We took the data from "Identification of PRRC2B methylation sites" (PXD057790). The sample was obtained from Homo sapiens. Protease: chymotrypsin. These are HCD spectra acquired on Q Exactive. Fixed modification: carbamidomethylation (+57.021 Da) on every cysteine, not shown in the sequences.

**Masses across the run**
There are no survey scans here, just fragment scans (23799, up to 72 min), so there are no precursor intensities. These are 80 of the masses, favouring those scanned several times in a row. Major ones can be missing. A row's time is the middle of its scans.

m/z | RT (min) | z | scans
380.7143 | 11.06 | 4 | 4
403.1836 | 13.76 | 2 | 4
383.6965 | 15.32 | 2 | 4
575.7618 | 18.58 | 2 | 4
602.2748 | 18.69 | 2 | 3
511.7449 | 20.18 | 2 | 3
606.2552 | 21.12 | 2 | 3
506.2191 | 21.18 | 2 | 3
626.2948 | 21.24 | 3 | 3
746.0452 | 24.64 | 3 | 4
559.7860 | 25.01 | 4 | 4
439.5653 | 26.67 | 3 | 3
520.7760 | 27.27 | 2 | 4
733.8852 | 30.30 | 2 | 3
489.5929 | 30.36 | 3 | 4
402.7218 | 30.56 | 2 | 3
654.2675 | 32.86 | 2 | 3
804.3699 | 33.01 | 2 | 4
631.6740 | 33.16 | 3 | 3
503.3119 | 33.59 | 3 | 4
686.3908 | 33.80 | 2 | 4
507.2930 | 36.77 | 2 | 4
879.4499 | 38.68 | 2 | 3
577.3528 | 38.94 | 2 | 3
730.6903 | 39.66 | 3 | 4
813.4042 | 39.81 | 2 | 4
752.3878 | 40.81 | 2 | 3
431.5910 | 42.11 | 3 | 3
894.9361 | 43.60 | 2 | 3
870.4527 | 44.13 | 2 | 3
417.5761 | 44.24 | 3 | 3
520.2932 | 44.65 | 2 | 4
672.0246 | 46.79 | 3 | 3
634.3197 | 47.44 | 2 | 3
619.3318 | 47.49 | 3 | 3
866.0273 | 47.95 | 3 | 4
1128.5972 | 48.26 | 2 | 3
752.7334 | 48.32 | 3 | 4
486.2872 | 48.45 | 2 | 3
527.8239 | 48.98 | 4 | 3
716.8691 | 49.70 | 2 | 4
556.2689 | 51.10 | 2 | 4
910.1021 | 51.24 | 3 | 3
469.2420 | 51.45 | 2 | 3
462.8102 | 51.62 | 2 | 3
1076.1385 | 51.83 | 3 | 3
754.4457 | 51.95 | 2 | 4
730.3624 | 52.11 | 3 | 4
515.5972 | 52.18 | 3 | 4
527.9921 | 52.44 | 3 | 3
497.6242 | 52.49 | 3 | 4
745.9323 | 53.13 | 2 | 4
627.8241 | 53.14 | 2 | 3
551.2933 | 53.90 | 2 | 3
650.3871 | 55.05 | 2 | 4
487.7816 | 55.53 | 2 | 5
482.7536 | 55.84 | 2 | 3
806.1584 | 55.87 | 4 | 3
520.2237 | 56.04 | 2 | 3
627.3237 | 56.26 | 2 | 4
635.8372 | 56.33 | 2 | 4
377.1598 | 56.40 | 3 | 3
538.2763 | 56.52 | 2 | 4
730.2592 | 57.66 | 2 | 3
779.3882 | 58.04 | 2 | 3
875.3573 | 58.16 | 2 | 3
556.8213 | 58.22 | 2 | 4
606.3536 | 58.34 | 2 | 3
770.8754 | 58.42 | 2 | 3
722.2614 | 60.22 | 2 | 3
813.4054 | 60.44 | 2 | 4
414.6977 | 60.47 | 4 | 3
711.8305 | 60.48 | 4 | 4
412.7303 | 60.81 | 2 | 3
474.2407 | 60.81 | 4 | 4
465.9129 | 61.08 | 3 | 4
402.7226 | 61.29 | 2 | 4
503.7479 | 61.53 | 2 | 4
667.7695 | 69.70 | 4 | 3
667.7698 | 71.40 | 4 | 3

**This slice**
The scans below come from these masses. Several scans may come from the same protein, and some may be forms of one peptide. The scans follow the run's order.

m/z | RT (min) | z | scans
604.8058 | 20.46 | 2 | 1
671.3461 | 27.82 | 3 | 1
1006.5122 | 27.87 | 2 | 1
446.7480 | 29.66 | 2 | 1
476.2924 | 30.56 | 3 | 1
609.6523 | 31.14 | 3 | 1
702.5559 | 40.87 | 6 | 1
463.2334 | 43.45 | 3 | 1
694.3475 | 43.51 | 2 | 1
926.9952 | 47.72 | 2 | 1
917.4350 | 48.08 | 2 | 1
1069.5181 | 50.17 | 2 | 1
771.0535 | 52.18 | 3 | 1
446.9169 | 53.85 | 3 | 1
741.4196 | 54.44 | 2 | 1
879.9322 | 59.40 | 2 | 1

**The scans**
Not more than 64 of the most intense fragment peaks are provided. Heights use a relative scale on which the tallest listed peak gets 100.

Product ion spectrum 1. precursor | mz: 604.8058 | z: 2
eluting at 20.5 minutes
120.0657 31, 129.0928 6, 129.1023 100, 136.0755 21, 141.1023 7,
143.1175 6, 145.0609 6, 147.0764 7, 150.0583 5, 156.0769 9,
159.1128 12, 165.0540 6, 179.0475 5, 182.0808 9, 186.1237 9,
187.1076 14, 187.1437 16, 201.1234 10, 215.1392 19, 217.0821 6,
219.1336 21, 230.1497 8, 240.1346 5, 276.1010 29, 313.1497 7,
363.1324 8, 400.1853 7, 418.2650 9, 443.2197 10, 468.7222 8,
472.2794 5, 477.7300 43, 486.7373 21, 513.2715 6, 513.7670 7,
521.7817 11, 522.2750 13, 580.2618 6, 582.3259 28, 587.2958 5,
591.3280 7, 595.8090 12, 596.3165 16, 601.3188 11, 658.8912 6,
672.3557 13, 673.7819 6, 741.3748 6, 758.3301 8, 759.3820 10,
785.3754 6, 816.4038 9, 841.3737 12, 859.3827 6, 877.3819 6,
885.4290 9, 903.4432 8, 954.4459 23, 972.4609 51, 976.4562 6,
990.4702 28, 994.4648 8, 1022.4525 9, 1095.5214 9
Interpreted peaks: 120.0657 is y1, 187.1437 is a2, 201.1234 is y2-H2O, 215.1392 is b2, 219.1336 is y2, 443.2197 is b9-H2O²⁺, 472.2794 is b4, 486.7373 is b10-H2O²⁺, 595.8090 is precursor-H2O²⁺, 596.3165 is precursor-H2O²⁺ 13C, 601.3188 is b5, 672.3557 is b6, 741.3748 is b7-H2O, 759.3820 is b7, 816.4038 is b8, 885.4290 is b9-H2O, 903.4432 is b9, 972.4609 is b10-H2O, 976.4562 is y10-H2O, 990.4702 is b10, 994.4648 is y10, 1095.5214 is y11
ID: ITKEEASGSSVT (0.99)
From: X-ray repair cross-complementing protein 5 (XRCC5, P13010)

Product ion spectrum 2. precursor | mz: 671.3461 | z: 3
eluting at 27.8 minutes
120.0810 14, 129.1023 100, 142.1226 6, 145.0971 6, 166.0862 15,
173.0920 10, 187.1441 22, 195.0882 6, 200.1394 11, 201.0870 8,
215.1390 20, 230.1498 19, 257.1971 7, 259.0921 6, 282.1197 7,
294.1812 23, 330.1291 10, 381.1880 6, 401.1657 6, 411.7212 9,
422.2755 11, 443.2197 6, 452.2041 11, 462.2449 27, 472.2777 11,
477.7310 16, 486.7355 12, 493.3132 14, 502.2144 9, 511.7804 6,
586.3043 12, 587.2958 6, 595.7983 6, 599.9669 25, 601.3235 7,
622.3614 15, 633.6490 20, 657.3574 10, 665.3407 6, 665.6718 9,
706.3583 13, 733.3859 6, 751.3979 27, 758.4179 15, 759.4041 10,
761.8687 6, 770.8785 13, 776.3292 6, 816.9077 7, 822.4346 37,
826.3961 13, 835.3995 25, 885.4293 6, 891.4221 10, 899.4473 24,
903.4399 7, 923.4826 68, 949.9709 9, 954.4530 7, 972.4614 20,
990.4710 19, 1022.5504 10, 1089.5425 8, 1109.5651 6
Relative to scan 1, this peptide measures about 803.42 Da heavier. Recurring here: scan 1's b2, b4, b5, b9 and b10. Shifted by that mass: scan 1's y1 to 923.4826 (y8 here), y2 to 1022.5504 (y9 here).
Interpreted peaks: 120.0810 is immonium F, 145.0971 is internal-TA-CO, 166.0862 is y1, 173.0920 is internal-TA, 187.1441 is a2, 200.1394 is internal-AK, 201.0870 is internal-EA, 215.1390 is b2, 230.1498 is internal-TK, 257.1971 is internal-KK, 259.0921 is internal-EE, 294.1812 is y2, 330.1291 is internal-EEA, 401.1657 is internal-AEEA, 411.7212 is y7²⁺, 422.2755 is y3, 443.2197 is b9-H2O²⁺, 462.2449 is y8²⁺, 472.2777 is b4, 486.7355 is b10-H2O²⁺, 493.3132 is y4, 511.7804 is y9²⁺, 595.7983 is b12²⁺, 599.9669 is y17³⁺, 601.3235 is b5, 622.3614 is y5, 633.6490 is y18³⁺, 665.3407 is precursor-H2O³⁺, 665.6718 is precursor-NH3³⁺, 706.3583 is y14²⁺, 733.3859 is y6-H2O, 751.3979 is y6, 761.8687 is y15-H2O²⁺, 770.8785 is y15²⁺, 822.4346 is y7, 826.3961 is y16-H2O²⁺, 835.3995 is y16²⁺, 885.4293 is b9-H2O, 899.4473 is y17²⁺, 903.4399 is b9, 923.4826 is y8, 949.9709 is y18²⁺, 972.4614 is b10-H2O, 990.4710 is b10, 1022.5504 is y9, 1089.5425 is b11
ID: ITKEEASGSSVTAEEAKKF (0.99)
From: X-ray repair cross-complementing protein 5 (XRCC5, P13010)

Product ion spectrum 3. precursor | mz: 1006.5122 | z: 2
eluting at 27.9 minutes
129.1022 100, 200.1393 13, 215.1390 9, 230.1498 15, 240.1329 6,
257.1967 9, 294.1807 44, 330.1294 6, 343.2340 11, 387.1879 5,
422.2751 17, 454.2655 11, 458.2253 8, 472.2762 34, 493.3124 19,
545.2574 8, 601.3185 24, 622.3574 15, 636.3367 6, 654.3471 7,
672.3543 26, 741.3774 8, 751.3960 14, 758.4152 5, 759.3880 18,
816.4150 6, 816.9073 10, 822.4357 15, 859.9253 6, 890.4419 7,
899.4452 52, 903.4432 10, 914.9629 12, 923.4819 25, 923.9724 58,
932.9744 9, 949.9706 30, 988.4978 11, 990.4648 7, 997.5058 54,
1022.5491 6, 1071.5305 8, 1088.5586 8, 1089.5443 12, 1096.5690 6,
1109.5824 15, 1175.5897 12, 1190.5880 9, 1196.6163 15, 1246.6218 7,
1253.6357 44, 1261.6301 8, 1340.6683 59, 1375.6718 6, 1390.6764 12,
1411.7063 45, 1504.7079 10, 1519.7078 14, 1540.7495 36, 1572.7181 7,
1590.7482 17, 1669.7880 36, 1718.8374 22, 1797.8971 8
Same neutral mass as scan 2, in a different charge state and at about the same time. Recurring here: scan 2's y4, y5, y6, y7, y8, y9, y17²⁺ and y18²⁺.
Interpreted peaks: 200.1393 is internal-AK, 215.1390 is b2, 230.1498 is internal-TK, 257.1967 is internal-KK, 294.1807 is y2, 330.1294 is internal-EEA, 343.2340 is b3, 387.1879 is internal-KEE, 422.2751 is y3, 454.2655 is b4-H2O, 458.2253 is internal-KEEA, 472.2762 is b4, 493.3124 is y4, 601.3185 is b5, 622.3574 is y5, 654.3471 is b6-H2O, 672.3543 is b6, 741.3774 is b7-H2O, 751.3960 is y6, 759.3880 is b7, 816.4150 is b8, 822.4357 is y7, 859.9253 is b17²⁺, 890.4419 is y17-H2O²⁺, 899.4452 is y17²⁺, 903.4432 is b9, 914.9629 is b18-H2O²⁺, 923.4819 is y8, 923.9724 is b18²⁺, 949.9706 is y18²⁺, 990.4648 is b10, 997.5058 is precursor-H2O²⁺, 1022.5491 is y9, 1071.5305 is b11-H2O, 1089.5443 is b11, 1109.5824 is y10, 1190.5880 is b12, 1196.6163 is y11, 1253.6357 is y12, 1261.6301 is b13, 1340.6683 is y13, 1390.6764 is b14, 1411.7063 is y14, 1519.7078 is b15, 1540.7495 is y15, 1590.7482 is b16, 1669.7880 is y16, 1718.8374 is b17, 1797.8971 is y17
ID: ITKEEASGSSVTAEEAKKF (0.99)
From: X-ray repair cross-complementing protein 5 (XRCC5, P13010)

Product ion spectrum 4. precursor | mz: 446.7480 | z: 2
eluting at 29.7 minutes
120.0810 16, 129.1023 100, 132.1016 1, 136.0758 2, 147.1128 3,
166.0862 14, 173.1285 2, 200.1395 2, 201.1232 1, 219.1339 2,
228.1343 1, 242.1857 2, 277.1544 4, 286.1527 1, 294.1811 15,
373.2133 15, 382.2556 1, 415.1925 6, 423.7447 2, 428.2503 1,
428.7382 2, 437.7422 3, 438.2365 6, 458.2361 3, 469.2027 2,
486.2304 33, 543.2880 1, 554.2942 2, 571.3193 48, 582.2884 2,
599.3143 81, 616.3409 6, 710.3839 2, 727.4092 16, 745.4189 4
Interpreted peaks: 120.0810 is immonium F, 166.0862 is y1, 242.1857 is internal-IK, 277.1544 is y2-NH3, 286.1527 is b2, 294.1811 is y2, 415.1925 is b3, 437.7422 is precursor-H2O²⁺, 438.2365 is precursor-NH3²⁺, 458.2361 is a4, 469.2027 is b4-NH3, 486.2304 is b4, 571.3193 is a5, 582.2884 is b5-NH3, 599.3143 is b5, 710.3839 is b6-NH3, 727.4092 is b6
ID: REEAIKF (0.99)
From: X-ray repair cross-complementing protein 5 (XRCC5, P13010)

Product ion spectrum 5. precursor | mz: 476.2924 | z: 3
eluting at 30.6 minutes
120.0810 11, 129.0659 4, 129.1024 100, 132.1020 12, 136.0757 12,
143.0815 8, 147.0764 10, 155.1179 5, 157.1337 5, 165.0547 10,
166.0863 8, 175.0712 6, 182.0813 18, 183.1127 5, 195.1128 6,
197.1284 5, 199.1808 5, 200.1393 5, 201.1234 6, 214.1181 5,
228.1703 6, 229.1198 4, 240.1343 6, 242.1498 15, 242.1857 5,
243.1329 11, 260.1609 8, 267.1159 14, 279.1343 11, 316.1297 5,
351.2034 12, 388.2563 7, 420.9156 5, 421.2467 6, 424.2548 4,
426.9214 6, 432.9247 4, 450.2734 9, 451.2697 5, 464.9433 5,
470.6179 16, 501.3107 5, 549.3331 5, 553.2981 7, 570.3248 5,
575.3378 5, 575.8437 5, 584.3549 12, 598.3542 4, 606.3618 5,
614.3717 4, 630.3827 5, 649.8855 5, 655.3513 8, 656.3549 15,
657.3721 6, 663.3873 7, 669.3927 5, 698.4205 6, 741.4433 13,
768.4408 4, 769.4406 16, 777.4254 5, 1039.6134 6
Interpreted peaks: 132.1020 is y1, 183.1127 is b2-NH3, 200.1393 is b2, 242.1498 is y2-H2O, 243.1329 is y2-NH3, 260.1609 is y2, 388.2563 is y3, 424.2548 is b4-NH3, 470.6179 is precursor-NH3³⁺, 553.2981 is b5-NH3, 570.3248 is b5, 575.8437 is b10-NH3²⁺, 584.3549 is b10²⁺, 614.3717 is y10²⁺, 630.3827 is y5, 649.8855 is y11²⁺, 698.4205 is b6, 1039.6134 is b9
ID: KALQEKVEIKQL (0.99)
From: X-ray repair cross-complementing protein 5 (XRCC5, P13010)
Looks chimeric with: SSNGGVVKGF/2 at m/z 476.25, with 166.0863 is y1, 175.0712 is b2, 351.2034 is y3, 450.2734 is y4, 606.3618 is y6, 663.3873 is y7, 777.4254 is y8

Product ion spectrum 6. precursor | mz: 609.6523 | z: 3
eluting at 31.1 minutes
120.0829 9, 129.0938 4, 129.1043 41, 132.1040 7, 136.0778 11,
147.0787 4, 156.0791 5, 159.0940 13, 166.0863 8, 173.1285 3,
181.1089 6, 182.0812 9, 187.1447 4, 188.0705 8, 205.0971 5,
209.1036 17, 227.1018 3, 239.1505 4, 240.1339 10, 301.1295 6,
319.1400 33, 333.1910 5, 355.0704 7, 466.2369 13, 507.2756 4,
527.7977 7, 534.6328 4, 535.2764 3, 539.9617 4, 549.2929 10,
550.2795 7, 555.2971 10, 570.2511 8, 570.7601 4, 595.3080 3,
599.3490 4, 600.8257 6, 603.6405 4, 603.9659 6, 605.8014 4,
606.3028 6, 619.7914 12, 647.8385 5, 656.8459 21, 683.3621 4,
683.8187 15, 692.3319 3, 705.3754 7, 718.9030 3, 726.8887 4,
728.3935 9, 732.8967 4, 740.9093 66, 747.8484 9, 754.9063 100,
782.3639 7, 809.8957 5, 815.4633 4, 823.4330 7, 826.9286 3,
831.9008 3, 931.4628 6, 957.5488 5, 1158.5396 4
Interpreted peaks: 136.0778 is immonium Y, 182.0812 is y1, 301.1295 is y2-H2O, 319.1400 is y2, 507.2756 is b8²⁺, 550.2795 is y9²⁺, 599.3490 is b5, 605.8014 is y10-H2O²⁺, 647.8385 is b11-H2O²⁺, 656.8459 is b11²⁺, 705.3754 is b12²⁺, 728.3935 is b6, 754.9063 is b13²⁺, 823.4330 is b14²⁺
ID: LRSLEEERTPTPVHY (0.99)
From: Large ribosomal subunit protein bL28m (MRPL28, Q13084)

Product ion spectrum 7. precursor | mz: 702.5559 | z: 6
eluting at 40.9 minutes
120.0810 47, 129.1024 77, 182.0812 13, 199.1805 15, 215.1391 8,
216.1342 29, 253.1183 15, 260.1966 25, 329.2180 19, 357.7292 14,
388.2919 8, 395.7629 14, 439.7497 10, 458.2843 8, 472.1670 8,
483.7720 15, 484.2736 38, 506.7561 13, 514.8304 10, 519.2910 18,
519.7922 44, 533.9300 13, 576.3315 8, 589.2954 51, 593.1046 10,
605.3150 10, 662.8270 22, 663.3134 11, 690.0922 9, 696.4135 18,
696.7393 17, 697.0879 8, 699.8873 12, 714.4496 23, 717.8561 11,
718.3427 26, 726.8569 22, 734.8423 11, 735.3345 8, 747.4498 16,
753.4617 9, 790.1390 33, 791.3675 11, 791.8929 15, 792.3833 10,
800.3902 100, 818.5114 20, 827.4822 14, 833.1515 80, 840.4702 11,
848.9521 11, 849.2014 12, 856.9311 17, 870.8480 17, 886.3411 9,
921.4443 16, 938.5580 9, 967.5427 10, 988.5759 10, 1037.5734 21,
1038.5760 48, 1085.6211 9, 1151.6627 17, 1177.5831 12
Interpreted peaks: 120.0810 is immonium F, 215.1391 is internal-TL, 216.1342 is b2, 260.1966 is y2, 329.2180 is b3, 357.7292 is y7²⁺, 388.2919 is y3, 458.2843 is b8²⁺, 514.8304 is b9²⁺, 533.9300 is y14³⁺, 605.3150 is y11²⁺, 662.8270 is y12²⁺, 690.0922 is b18³⁺, 714.4496 is y7, 717.8561 is y13-H2O²⁺, 718.3427 is y13-NH3²⁺, 726.8569 is y13²⁺, 747.4498 is b20³⁺, 790.1390 is b21³⁺, 800.3902 is y14²⁺, 818.5114 is b7, 833.1515 is b22³⁺, 856.9311 is y15²⁺, 870.8480 is b23³⁺
ID: SKIKTLFPLIEAKKKDQVTAQEIFQDNHEDGPTAKKL isolated at M+1 (0.90)
From: X-ray repair cross-complementing protein 5 (XRCC5, P13010)

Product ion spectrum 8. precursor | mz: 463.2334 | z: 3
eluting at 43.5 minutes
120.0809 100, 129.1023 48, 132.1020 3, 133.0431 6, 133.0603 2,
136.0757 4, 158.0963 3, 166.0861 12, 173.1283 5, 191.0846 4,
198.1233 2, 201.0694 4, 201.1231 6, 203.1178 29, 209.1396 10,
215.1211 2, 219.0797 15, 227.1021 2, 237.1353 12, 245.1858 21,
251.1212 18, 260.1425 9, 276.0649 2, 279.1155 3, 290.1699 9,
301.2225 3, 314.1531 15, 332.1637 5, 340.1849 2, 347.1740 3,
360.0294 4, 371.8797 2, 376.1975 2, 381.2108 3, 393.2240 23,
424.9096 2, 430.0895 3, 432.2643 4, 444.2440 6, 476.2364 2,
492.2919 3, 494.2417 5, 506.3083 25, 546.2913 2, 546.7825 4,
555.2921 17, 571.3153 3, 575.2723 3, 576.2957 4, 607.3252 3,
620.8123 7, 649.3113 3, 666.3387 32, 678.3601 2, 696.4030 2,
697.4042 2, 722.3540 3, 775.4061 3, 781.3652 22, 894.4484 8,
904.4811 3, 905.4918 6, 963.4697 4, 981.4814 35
Interpreted peaks: 120.0809 is immonium F, 133.0431 is immonium C(cam), 166.0861 is y1, 173.1283 is internal-SI-CO, 201.1231 is internal-SI, 251.1212 is a2, 260.1425 is internal-MK, 276.0649 is internal-DC, 279.1155 is b2, 347.1740 is internal-MKS, 376.1975 is y3-NH3, 393.2240 is y3, 444.2440 is internal-KSID, 476.2364 is b4-H2O, 494.2417 is b4, 506.3083 is y4, 546.2913 is y9-H2O²⁺, 546.7825 is y9-NH3²⁺, 555.2921 is y9²⁺, 607.3252 is b5, 620.8123 is y10²⁺, 649.3113 is y5-NH3, 666.3387 is y5, 722.3540 is b6, 781.3652 is y6, 894.4484 is y7, 963.4697 is y8-H2O, 981.4814 is y8
ID: FMKSIDCIRAF (0.99)
From: X-ray repair cross-complementing protein 5 (XRCC5, P13010)

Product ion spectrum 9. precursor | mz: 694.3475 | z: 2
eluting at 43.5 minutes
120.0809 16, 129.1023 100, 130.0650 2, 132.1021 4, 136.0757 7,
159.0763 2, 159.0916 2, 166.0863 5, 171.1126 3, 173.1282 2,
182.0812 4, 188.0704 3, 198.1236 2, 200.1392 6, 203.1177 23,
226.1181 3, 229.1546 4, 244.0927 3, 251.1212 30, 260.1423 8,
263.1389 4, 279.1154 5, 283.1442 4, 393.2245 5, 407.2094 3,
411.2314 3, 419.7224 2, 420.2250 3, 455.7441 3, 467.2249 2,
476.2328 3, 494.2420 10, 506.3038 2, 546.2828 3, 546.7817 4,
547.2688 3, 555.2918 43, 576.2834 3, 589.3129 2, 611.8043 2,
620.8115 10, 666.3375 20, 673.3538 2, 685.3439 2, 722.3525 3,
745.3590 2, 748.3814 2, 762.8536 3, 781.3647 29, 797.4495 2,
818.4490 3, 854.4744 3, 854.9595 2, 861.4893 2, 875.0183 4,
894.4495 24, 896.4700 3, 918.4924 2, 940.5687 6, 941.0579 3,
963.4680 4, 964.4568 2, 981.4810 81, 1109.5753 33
Same neutral mass as scan 8, in a different charge state and at about the same time. Recurring here: that scan's y3, y4, y5, y6, y7, y8, y9²⁺ and y10²⁺.
Interpreted peaks: 120.0809 is immonium F, 166.0863 is y1, 251.1212 is a2, 260.1423 is internal-MK, 279.1154 is b2, 393.2245 is y3, 407.2094 is b3, 476.2328 is b4-H2O, 494.2420 is b4, 506.3038 is y4, 546.2828 is y9-H2O²⁺, 546.7817 is y9-NH3²⁺, 555.2918 is y9²⁺, 576.2834 is b9²⁺, 589.3129 is b5-H2O, 611.8043 is b10²⁺, 620.8115 is y10²⁺, 666.3375 is y5, 685.3439 is precursor-H2O²⁺, 722.3525 is b6, 781.3647 is y6, 894.4495 is y7, 963.4680 is y8-H2O, 964.4568 is y8-NH3, 981.4810 is y8, 1109.5753 is y9
ID: FMKSIDCIRAF (0.99)
From: X-ray repair cross-complementing protein 5 (XRCC5, P13010)

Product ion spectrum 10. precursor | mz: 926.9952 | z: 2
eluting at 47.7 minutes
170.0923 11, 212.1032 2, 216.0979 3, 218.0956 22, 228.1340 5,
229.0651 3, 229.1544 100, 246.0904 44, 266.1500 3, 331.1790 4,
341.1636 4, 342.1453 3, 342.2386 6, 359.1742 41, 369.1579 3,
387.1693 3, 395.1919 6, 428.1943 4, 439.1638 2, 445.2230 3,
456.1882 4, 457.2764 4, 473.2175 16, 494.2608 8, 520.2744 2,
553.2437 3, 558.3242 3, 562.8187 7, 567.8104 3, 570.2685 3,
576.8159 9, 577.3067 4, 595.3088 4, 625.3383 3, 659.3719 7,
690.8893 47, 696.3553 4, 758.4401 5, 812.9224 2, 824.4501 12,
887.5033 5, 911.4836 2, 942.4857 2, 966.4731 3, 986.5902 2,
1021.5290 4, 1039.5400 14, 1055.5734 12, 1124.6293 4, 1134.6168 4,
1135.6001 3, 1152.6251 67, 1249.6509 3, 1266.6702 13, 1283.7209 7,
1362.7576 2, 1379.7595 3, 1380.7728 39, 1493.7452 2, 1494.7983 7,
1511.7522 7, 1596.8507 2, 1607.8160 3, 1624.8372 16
Interpreted peaks: 212.1032 is internal-NP, 216.0979 is internal-SQ, 218.0956 is a2, 228.1340 is internal-LN, 229.0651 is b2-NH3, 229.1544 is y2, 246.0904 is b2, 266.1500 is internal-PPA, 331.1790 is a3, 341.1636 is b3-H2O, 342.1453 is b3-NH3, 342.2386 is y3, 359.1742 is b3, 395.1919 is internal-PPAE, 445.2230 is a4, 456.1882 is b4-NH3, 457.2764 is internal-KSQI, 473.2175 is b4, 494.2608 is internal-PPAEV, 553.2437 is b5-NH3, 558.3242 is y10²⁺, 570.2685 is b5, 595.3088 is internal-PPAEVT, 690.8893 is y13²⁺, 812.9224 is b15²⁺, 966.4731 is b9, 986.5902 is y9, 1283.7209 is y12, 1362.7576 is y13-H2O, 1380.7728 is y13, 1493.7452 is b14-H2O, 1511.7522 is b14, 1596.8507 is a15, 1607.8160 is b15-NH3, 1624.8372 is b15
ID: NMLNPPAEVTTKSQIPL (0.99)
From: X-ray repair cross-complementing protein 5 (XRCC5, P13010)

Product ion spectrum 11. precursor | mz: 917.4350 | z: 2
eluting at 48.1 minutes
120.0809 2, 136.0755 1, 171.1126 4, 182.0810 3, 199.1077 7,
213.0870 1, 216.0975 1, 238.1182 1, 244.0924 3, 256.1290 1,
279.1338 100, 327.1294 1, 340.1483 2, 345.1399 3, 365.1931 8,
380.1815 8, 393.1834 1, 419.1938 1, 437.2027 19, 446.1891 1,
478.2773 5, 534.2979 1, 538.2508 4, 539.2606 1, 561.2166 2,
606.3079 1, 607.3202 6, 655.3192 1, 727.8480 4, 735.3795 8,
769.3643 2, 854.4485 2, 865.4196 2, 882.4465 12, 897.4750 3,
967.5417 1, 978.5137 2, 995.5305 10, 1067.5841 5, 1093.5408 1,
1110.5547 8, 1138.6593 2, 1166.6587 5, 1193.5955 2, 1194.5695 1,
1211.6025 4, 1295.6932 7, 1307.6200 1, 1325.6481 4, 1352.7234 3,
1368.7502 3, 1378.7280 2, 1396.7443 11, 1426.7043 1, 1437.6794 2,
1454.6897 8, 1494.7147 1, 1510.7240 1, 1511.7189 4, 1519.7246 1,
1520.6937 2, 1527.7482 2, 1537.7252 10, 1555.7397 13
Interpreted peaks: 120.0809 is immonium F, 136.0755 is immonium Y, 171.1126 is internal-TP-CO, 182.0810 is y1, 199.1077 is internal-TP, 216.0975 is internal-TN, 244.0924 is internal-NE, 279.1338 is y2, 327.1294 is internal-TNE-H2O, 345.1399 is internal-TNE, 365.1931 is b3, 380.1815 is y3, 446.1891 is internal-TNET, 478.2773 is b4, 606.3079 is b10²⁺, 607.3202 is b5, 727.8480 is b12²⁺, 735.3795 is b6, 769.3643 is b13-H2O²⁺, 854.4485 is a7, 865.4196 is b7-NH3, 882.4465 is b7, 967.5417 is a8, 995.5305 is b8, 1093.5408 is b9-NH3, 1110.5547 is b9, 1193.5955 is b10-H2O, 1194.5695 is b10-NH3, 1211.6025 is b10, 1325.6481 is b11, 1426.7043 is a12, 1454.6897 is b12, 1527.7482 is a13, 1537.7252 is b13-H2O, 1555.7397 is b13
ID: INHIEQFLDTNETPY (0.99)
From: X-ray repair cross-complementing protein 5 (XRCC5, P13010)

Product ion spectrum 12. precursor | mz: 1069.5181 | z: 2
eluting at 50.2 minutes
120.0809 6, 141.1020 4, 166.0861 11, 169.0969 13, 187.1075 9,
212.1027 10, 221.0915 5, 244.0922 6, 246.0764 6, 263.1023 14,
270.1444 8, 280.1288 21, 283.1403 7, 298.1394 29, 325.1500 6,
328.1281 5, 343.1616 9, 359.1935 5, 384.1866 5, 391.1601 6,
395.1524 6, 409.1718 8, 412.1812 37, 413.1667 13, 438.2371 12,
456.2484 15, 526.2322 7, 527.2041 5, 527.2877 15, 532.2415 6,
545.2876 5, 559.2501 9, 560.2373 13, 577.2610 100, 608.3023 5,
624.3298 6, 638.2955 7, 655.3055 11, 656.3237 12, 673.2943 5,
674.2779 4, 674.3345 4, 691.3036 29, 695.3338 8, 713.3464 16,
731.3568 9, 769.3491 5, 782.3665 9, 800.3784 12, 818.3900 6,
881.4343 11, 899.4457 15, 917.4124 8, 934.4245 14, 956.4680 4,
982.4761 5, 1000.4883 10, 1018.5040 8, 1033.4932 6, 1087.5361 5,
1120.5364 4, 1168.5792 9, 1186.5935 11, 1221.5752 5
Interpreted peaks: 120.0809 is immonium F, 166.0861 is y1, 169.0969 is b2-H2O, 187.1075 is b2, 212.1027 is internal-NP, 244.0922 is internal-EN, 263.1023 is y2-NH3, 280.1288 is y2, 283.1403 is internal-NPA, 298.1394 is internal-PAE, 343.1616 is b4-H2O, 359.1935 is internal-SSLA, 391.1601 is y3-H2O, 409.1718 is y3, 412.1812 is internal-NPAE, 456.2484 is b5-H2O, 545.2876 is b6, 559.2501 is y5-H2O, 560.2373 is y5-NH3, 577.2610 is y5, 656.3237 is b7-H2O, 673.2943 is y6-H2O, 674.2779 is y6-NH3, 674.3345 is b7, 691.3036 is y6, 713.3464 is b8-H2O, 731.3568 is b8, 800.3784 is b9-H2O, 818.3900 is b9, 899.4457 is b10-H2O, 934.4245 is y9, 1000.4883 is b11-H2O, 1018.5040 is b11, 1033.4932 is y10, 1186.5935 is b13-H2O, 1221.5752 is y12
ID: SVSSLAEGSVTSVGSVNPAENF (0.99)
From: X-ray repair cross-complementing protein 5 (XRCC5, P13010)

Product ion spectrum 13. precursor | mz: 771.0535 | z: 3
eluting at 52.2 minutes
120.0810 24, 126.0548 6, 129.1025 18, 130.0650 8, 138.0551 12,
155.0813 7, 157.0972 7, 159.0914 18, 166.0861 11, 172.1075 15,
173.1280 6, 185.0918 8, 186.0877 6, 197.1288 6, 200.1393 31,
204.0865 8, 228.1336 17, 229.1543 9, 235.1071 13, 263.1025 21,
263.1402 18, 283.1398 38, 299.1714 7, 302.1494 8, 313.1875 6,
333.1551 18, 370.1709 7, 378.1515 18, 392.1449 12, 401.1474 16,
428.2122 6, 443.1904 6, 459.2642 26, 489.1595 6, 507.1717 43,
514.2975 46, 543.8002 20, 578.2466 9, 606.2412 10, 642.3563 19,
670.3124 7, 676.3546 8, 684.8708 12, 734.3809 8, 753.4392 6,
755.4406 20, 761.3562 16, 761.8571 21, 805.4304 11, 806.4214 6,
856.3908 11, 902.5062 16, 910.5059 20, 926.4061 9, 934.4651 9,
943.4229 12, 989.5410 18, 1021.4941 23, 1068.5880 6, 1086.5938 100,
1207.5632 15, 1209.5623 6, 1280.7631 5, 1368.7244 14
Interpreted peaks: 120.0810 is immonium F, 155.0813 is internal-PG, 157.0972 is internal-SP-CO, 159.0914 is immonium W, 185.0918 is internal-SP, 186.0877 is internal-GQ, 200.1393 is a2, 228.1336 is b2, 235.1071 is internal-SF, 283.1398 is internal-PGQ, 299.1714 is b3, 370.1709 is internal-SPGQ, 428.2122 is b4, 443.1904 is internal-AEQN, 514.2975 is y4, 543.8002 is y9²⁺, 642.3563 is y5, 670.3124 is b6, 676.3546 is y12-NH3²⁺, 684.8708 is y12²⁺, 755.4406 is y6, 856.3908 is b7, 902.5062 is y7, 926.4061 is b8-NH3, 943.4229 is b8, 989.5410 is y8, 1068.5880 is y9-H2O, 1086.5938 is y9, 1368.7244 is y12
ID: NIAEQNWSPGQPSFLQPREL (0.99)
From: Protein CASC3 (CASC3, O15234)

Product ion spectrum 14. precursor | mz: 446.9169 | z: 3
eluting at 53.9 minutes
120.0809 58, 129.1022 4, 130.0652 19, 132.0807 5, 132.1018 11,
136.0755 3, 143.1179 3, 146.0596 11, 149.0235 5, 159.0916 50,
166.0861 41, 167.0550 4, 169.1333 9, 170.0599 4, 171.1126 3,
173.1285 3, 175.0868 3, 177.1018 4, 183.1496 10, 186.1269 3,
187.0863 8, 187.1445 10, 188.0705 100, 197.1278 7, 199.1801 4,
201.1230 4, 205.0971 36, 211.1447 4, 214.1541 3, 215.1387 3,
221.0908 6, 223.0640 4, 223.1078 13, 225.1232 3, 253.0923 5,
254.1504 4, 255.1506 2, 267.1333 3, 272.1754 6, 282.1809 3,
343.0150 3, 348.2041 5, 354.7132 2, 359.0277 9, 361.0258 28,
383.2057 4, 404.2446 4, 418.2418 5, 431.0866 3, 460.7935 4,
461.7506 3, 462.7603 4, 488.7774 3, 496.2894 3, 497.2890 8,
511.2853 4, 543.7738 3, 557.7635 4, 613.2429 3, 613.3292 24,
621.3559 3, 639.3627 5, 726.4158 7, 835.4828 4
Interpreted peaks: 136.0755 is immonium Y, 159.0916 is immonium W, 183.1496 is a2, 187.0863 is y1-H2O, 205.0971 is y1, 211.1447 is b2, 348.2041 is b3, 383.2057 is internal-PVW, 418.2418 is b7²⁺, 496.2894 is internal-PVWL, 511.2853 is b8²⁺, 639.3627 is b5, 835.4828 is b7
ID: PLHKYPVWLW (0.98)
From: Large ribosomal subunit protein bL28m (MRPL28, Q13084)

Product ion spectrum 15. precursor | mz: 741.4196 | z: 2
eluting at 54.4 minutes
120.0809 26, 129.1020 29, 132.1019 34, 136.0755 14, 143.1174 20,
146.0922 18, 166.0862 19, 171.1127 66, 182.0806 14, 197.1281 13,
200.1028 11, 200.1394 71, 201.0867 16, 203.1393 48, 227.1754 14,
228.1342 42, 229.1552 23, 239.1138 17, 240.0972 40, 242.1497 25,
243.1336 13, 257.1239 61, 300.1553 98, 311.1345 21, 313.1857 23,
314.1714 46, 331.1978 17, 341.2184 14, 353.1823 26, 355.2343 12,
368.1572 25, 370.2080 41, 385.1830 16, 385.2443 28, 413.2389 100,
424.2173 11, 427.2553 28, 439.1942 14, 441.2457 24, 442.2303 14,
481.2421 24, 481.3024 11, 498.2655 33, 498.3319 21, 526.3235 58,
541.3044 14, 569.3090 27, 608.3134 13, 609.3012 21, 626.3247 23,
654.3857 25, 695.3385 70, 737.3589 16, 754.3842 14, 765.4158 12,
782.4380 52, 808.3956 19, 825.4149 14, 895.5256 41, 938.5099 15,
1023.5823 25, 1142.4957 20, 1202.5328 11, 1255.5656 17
Interpreted peaks: 132.1019 is y1, 143.1174 is a2, 171.1127 is b2, 203.1393 is y2, 300.1553 is b3, 313.1857 is y3-H2O, 314.1714 is y3-NH3, 331.1978 is y3, 355.2343 is internal-LIQ, 370.2080 is internal-IQQ, 385.1830 is internal-QQQ, 385.2443 is a4, 413.2389 is b4, 427.2553 is internal-AELI, 441.2457 is y4-H2O, 442.2303 is y4-NH3, 498.2655 is internal-QQLQ, 498.3319 is a5, 526.3235 is b5, 654.3857 is b6, 765.4158 is b7-NH3, 782.4380 is b7, 895.5256 is b8, 1023.5823 is b9
ID: VAELIQQLQQQAL (0.99)
From: Large ribosomal subunit protein bL28m (MRPL28, Q13084)

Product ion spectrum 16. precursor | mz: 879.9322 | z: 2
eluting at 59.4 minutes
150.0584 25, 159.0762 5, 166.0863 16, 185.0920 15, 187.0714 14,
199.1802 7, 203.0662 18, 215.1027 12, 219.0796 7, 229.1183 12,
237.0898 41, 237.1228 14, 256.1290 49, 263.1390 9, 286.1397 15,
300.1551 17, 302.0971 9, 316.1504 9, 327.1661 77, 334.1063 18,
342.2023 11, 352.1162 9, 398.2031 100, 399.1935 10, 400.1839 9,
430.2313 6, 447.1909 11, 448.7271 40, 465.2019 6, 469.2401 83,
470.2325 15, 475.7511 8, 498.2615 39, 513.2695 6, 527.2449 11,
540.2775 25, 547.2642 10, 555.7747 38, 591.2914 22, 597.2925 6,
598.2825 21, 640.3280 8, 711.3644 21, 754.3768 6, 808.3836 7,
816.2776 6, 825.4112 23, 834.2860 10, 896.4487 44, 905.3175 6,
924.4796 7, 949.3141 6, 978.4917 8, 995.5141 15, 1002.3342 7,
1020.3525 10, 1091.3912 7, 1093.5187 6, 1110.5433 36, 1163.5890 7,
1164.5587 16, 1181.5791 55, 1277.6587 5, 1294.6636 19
Interpreted peaks: 150.0584 is y1, 219.0796 is y2-H2O, 237.0898 is y2, 286.1397 is internal-AVD, 300.1551 is internal-DAL, 316.1504 is internal-IDS, 334.1063 is y3-H2O, 342.2023 is internal-LID, 352.1162 is y3, 400.1839 is internal-NAVD, 447.1909 is y4-H2O, 465.2019 is y4, 527.2449 is internal-PTEAQ, 598.2825 is b6, 640.3280 is internal-PTEAQL, 711.3644 is b7, 808.3836 is b8-NH3, 825.4112 is b8, 896.4487 is b9, 978.4917 is b10-NH3, 995.5141 is b10, 1093.5187 is b11-NH3, 1110.5433 is b11, 1164.5587 is b12-NH3, 1181.5791 is b12, 1294.6636 is b13
ID: APTEAQLNAVDALIDSM (0.98)
From: X-ray repair cross-complementing protein 5 (XRCC5, P13010)

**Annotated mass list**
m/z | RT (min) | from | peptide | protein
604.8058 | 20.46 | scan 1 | ITKEEASGSSVT | XRCC5
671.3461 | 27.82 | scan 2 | ITKEEASGSSVTAEEAKKF | XRCC5
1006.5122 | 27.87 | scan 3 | ITKEEASGSSVTAEEAKKF | XRCC5
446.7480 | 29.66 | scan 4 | REEAIKF | XRCC5
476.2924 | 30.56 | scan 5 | KALQEKVEIKQL | XRCC5
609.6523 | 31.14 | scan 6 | LRSLEEERTPTPVHY | MRPL28
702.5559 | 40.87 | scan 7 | SKIKTLFPLIEAKKKDQVTAQEIFQDNHEDGPTAKKL isolated at M+1 | XRCC5
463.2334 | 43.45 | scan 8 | FMKSIDCIRAF | XRCC5
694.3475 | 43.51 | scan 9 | FMKSIDCIRAF | XRCC5
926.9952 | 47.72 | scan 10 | NMLNPPAEVTTKSQIPL | XRCC5
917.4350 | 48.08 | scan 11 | INHIEQFLDTNETPY | XRCC5
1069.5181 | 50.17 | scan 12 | SVSSLAEGSVTSVGSVNPAENF | XRCC5
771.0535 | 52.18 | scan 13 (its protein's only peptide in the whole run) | NIAEQNWSPGQPSFLQPREL | CASC3 (rests on one peptide)
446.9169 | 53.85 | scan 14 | PLHKYPVWLW | MRPL28
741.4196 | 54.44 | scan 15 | VAELIQQLQQQAL | MRPL28
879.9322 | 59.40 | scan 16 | APTEAQLNAVDALIDSM | XRCC5

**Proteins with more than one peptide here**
- Scans 1, 2, 3, 4, 5, 7, 8, 9, 10, 11, 12 and 16: 10 peptides of X-ray repair cross-complementing protein 5 (XRCC5, P13010). These scans cover residues 445-461, 514-567, 577-598, 617-649, 660-671 and 686-704 of its 732 residues.
- Scans 6, 14 and 15: 3 peptides of Large ribosomal subunit protein bL28m (MRPL28, Q13084). These scans cover residues 2-11, 29-43 and 231-243 of its 256 residues.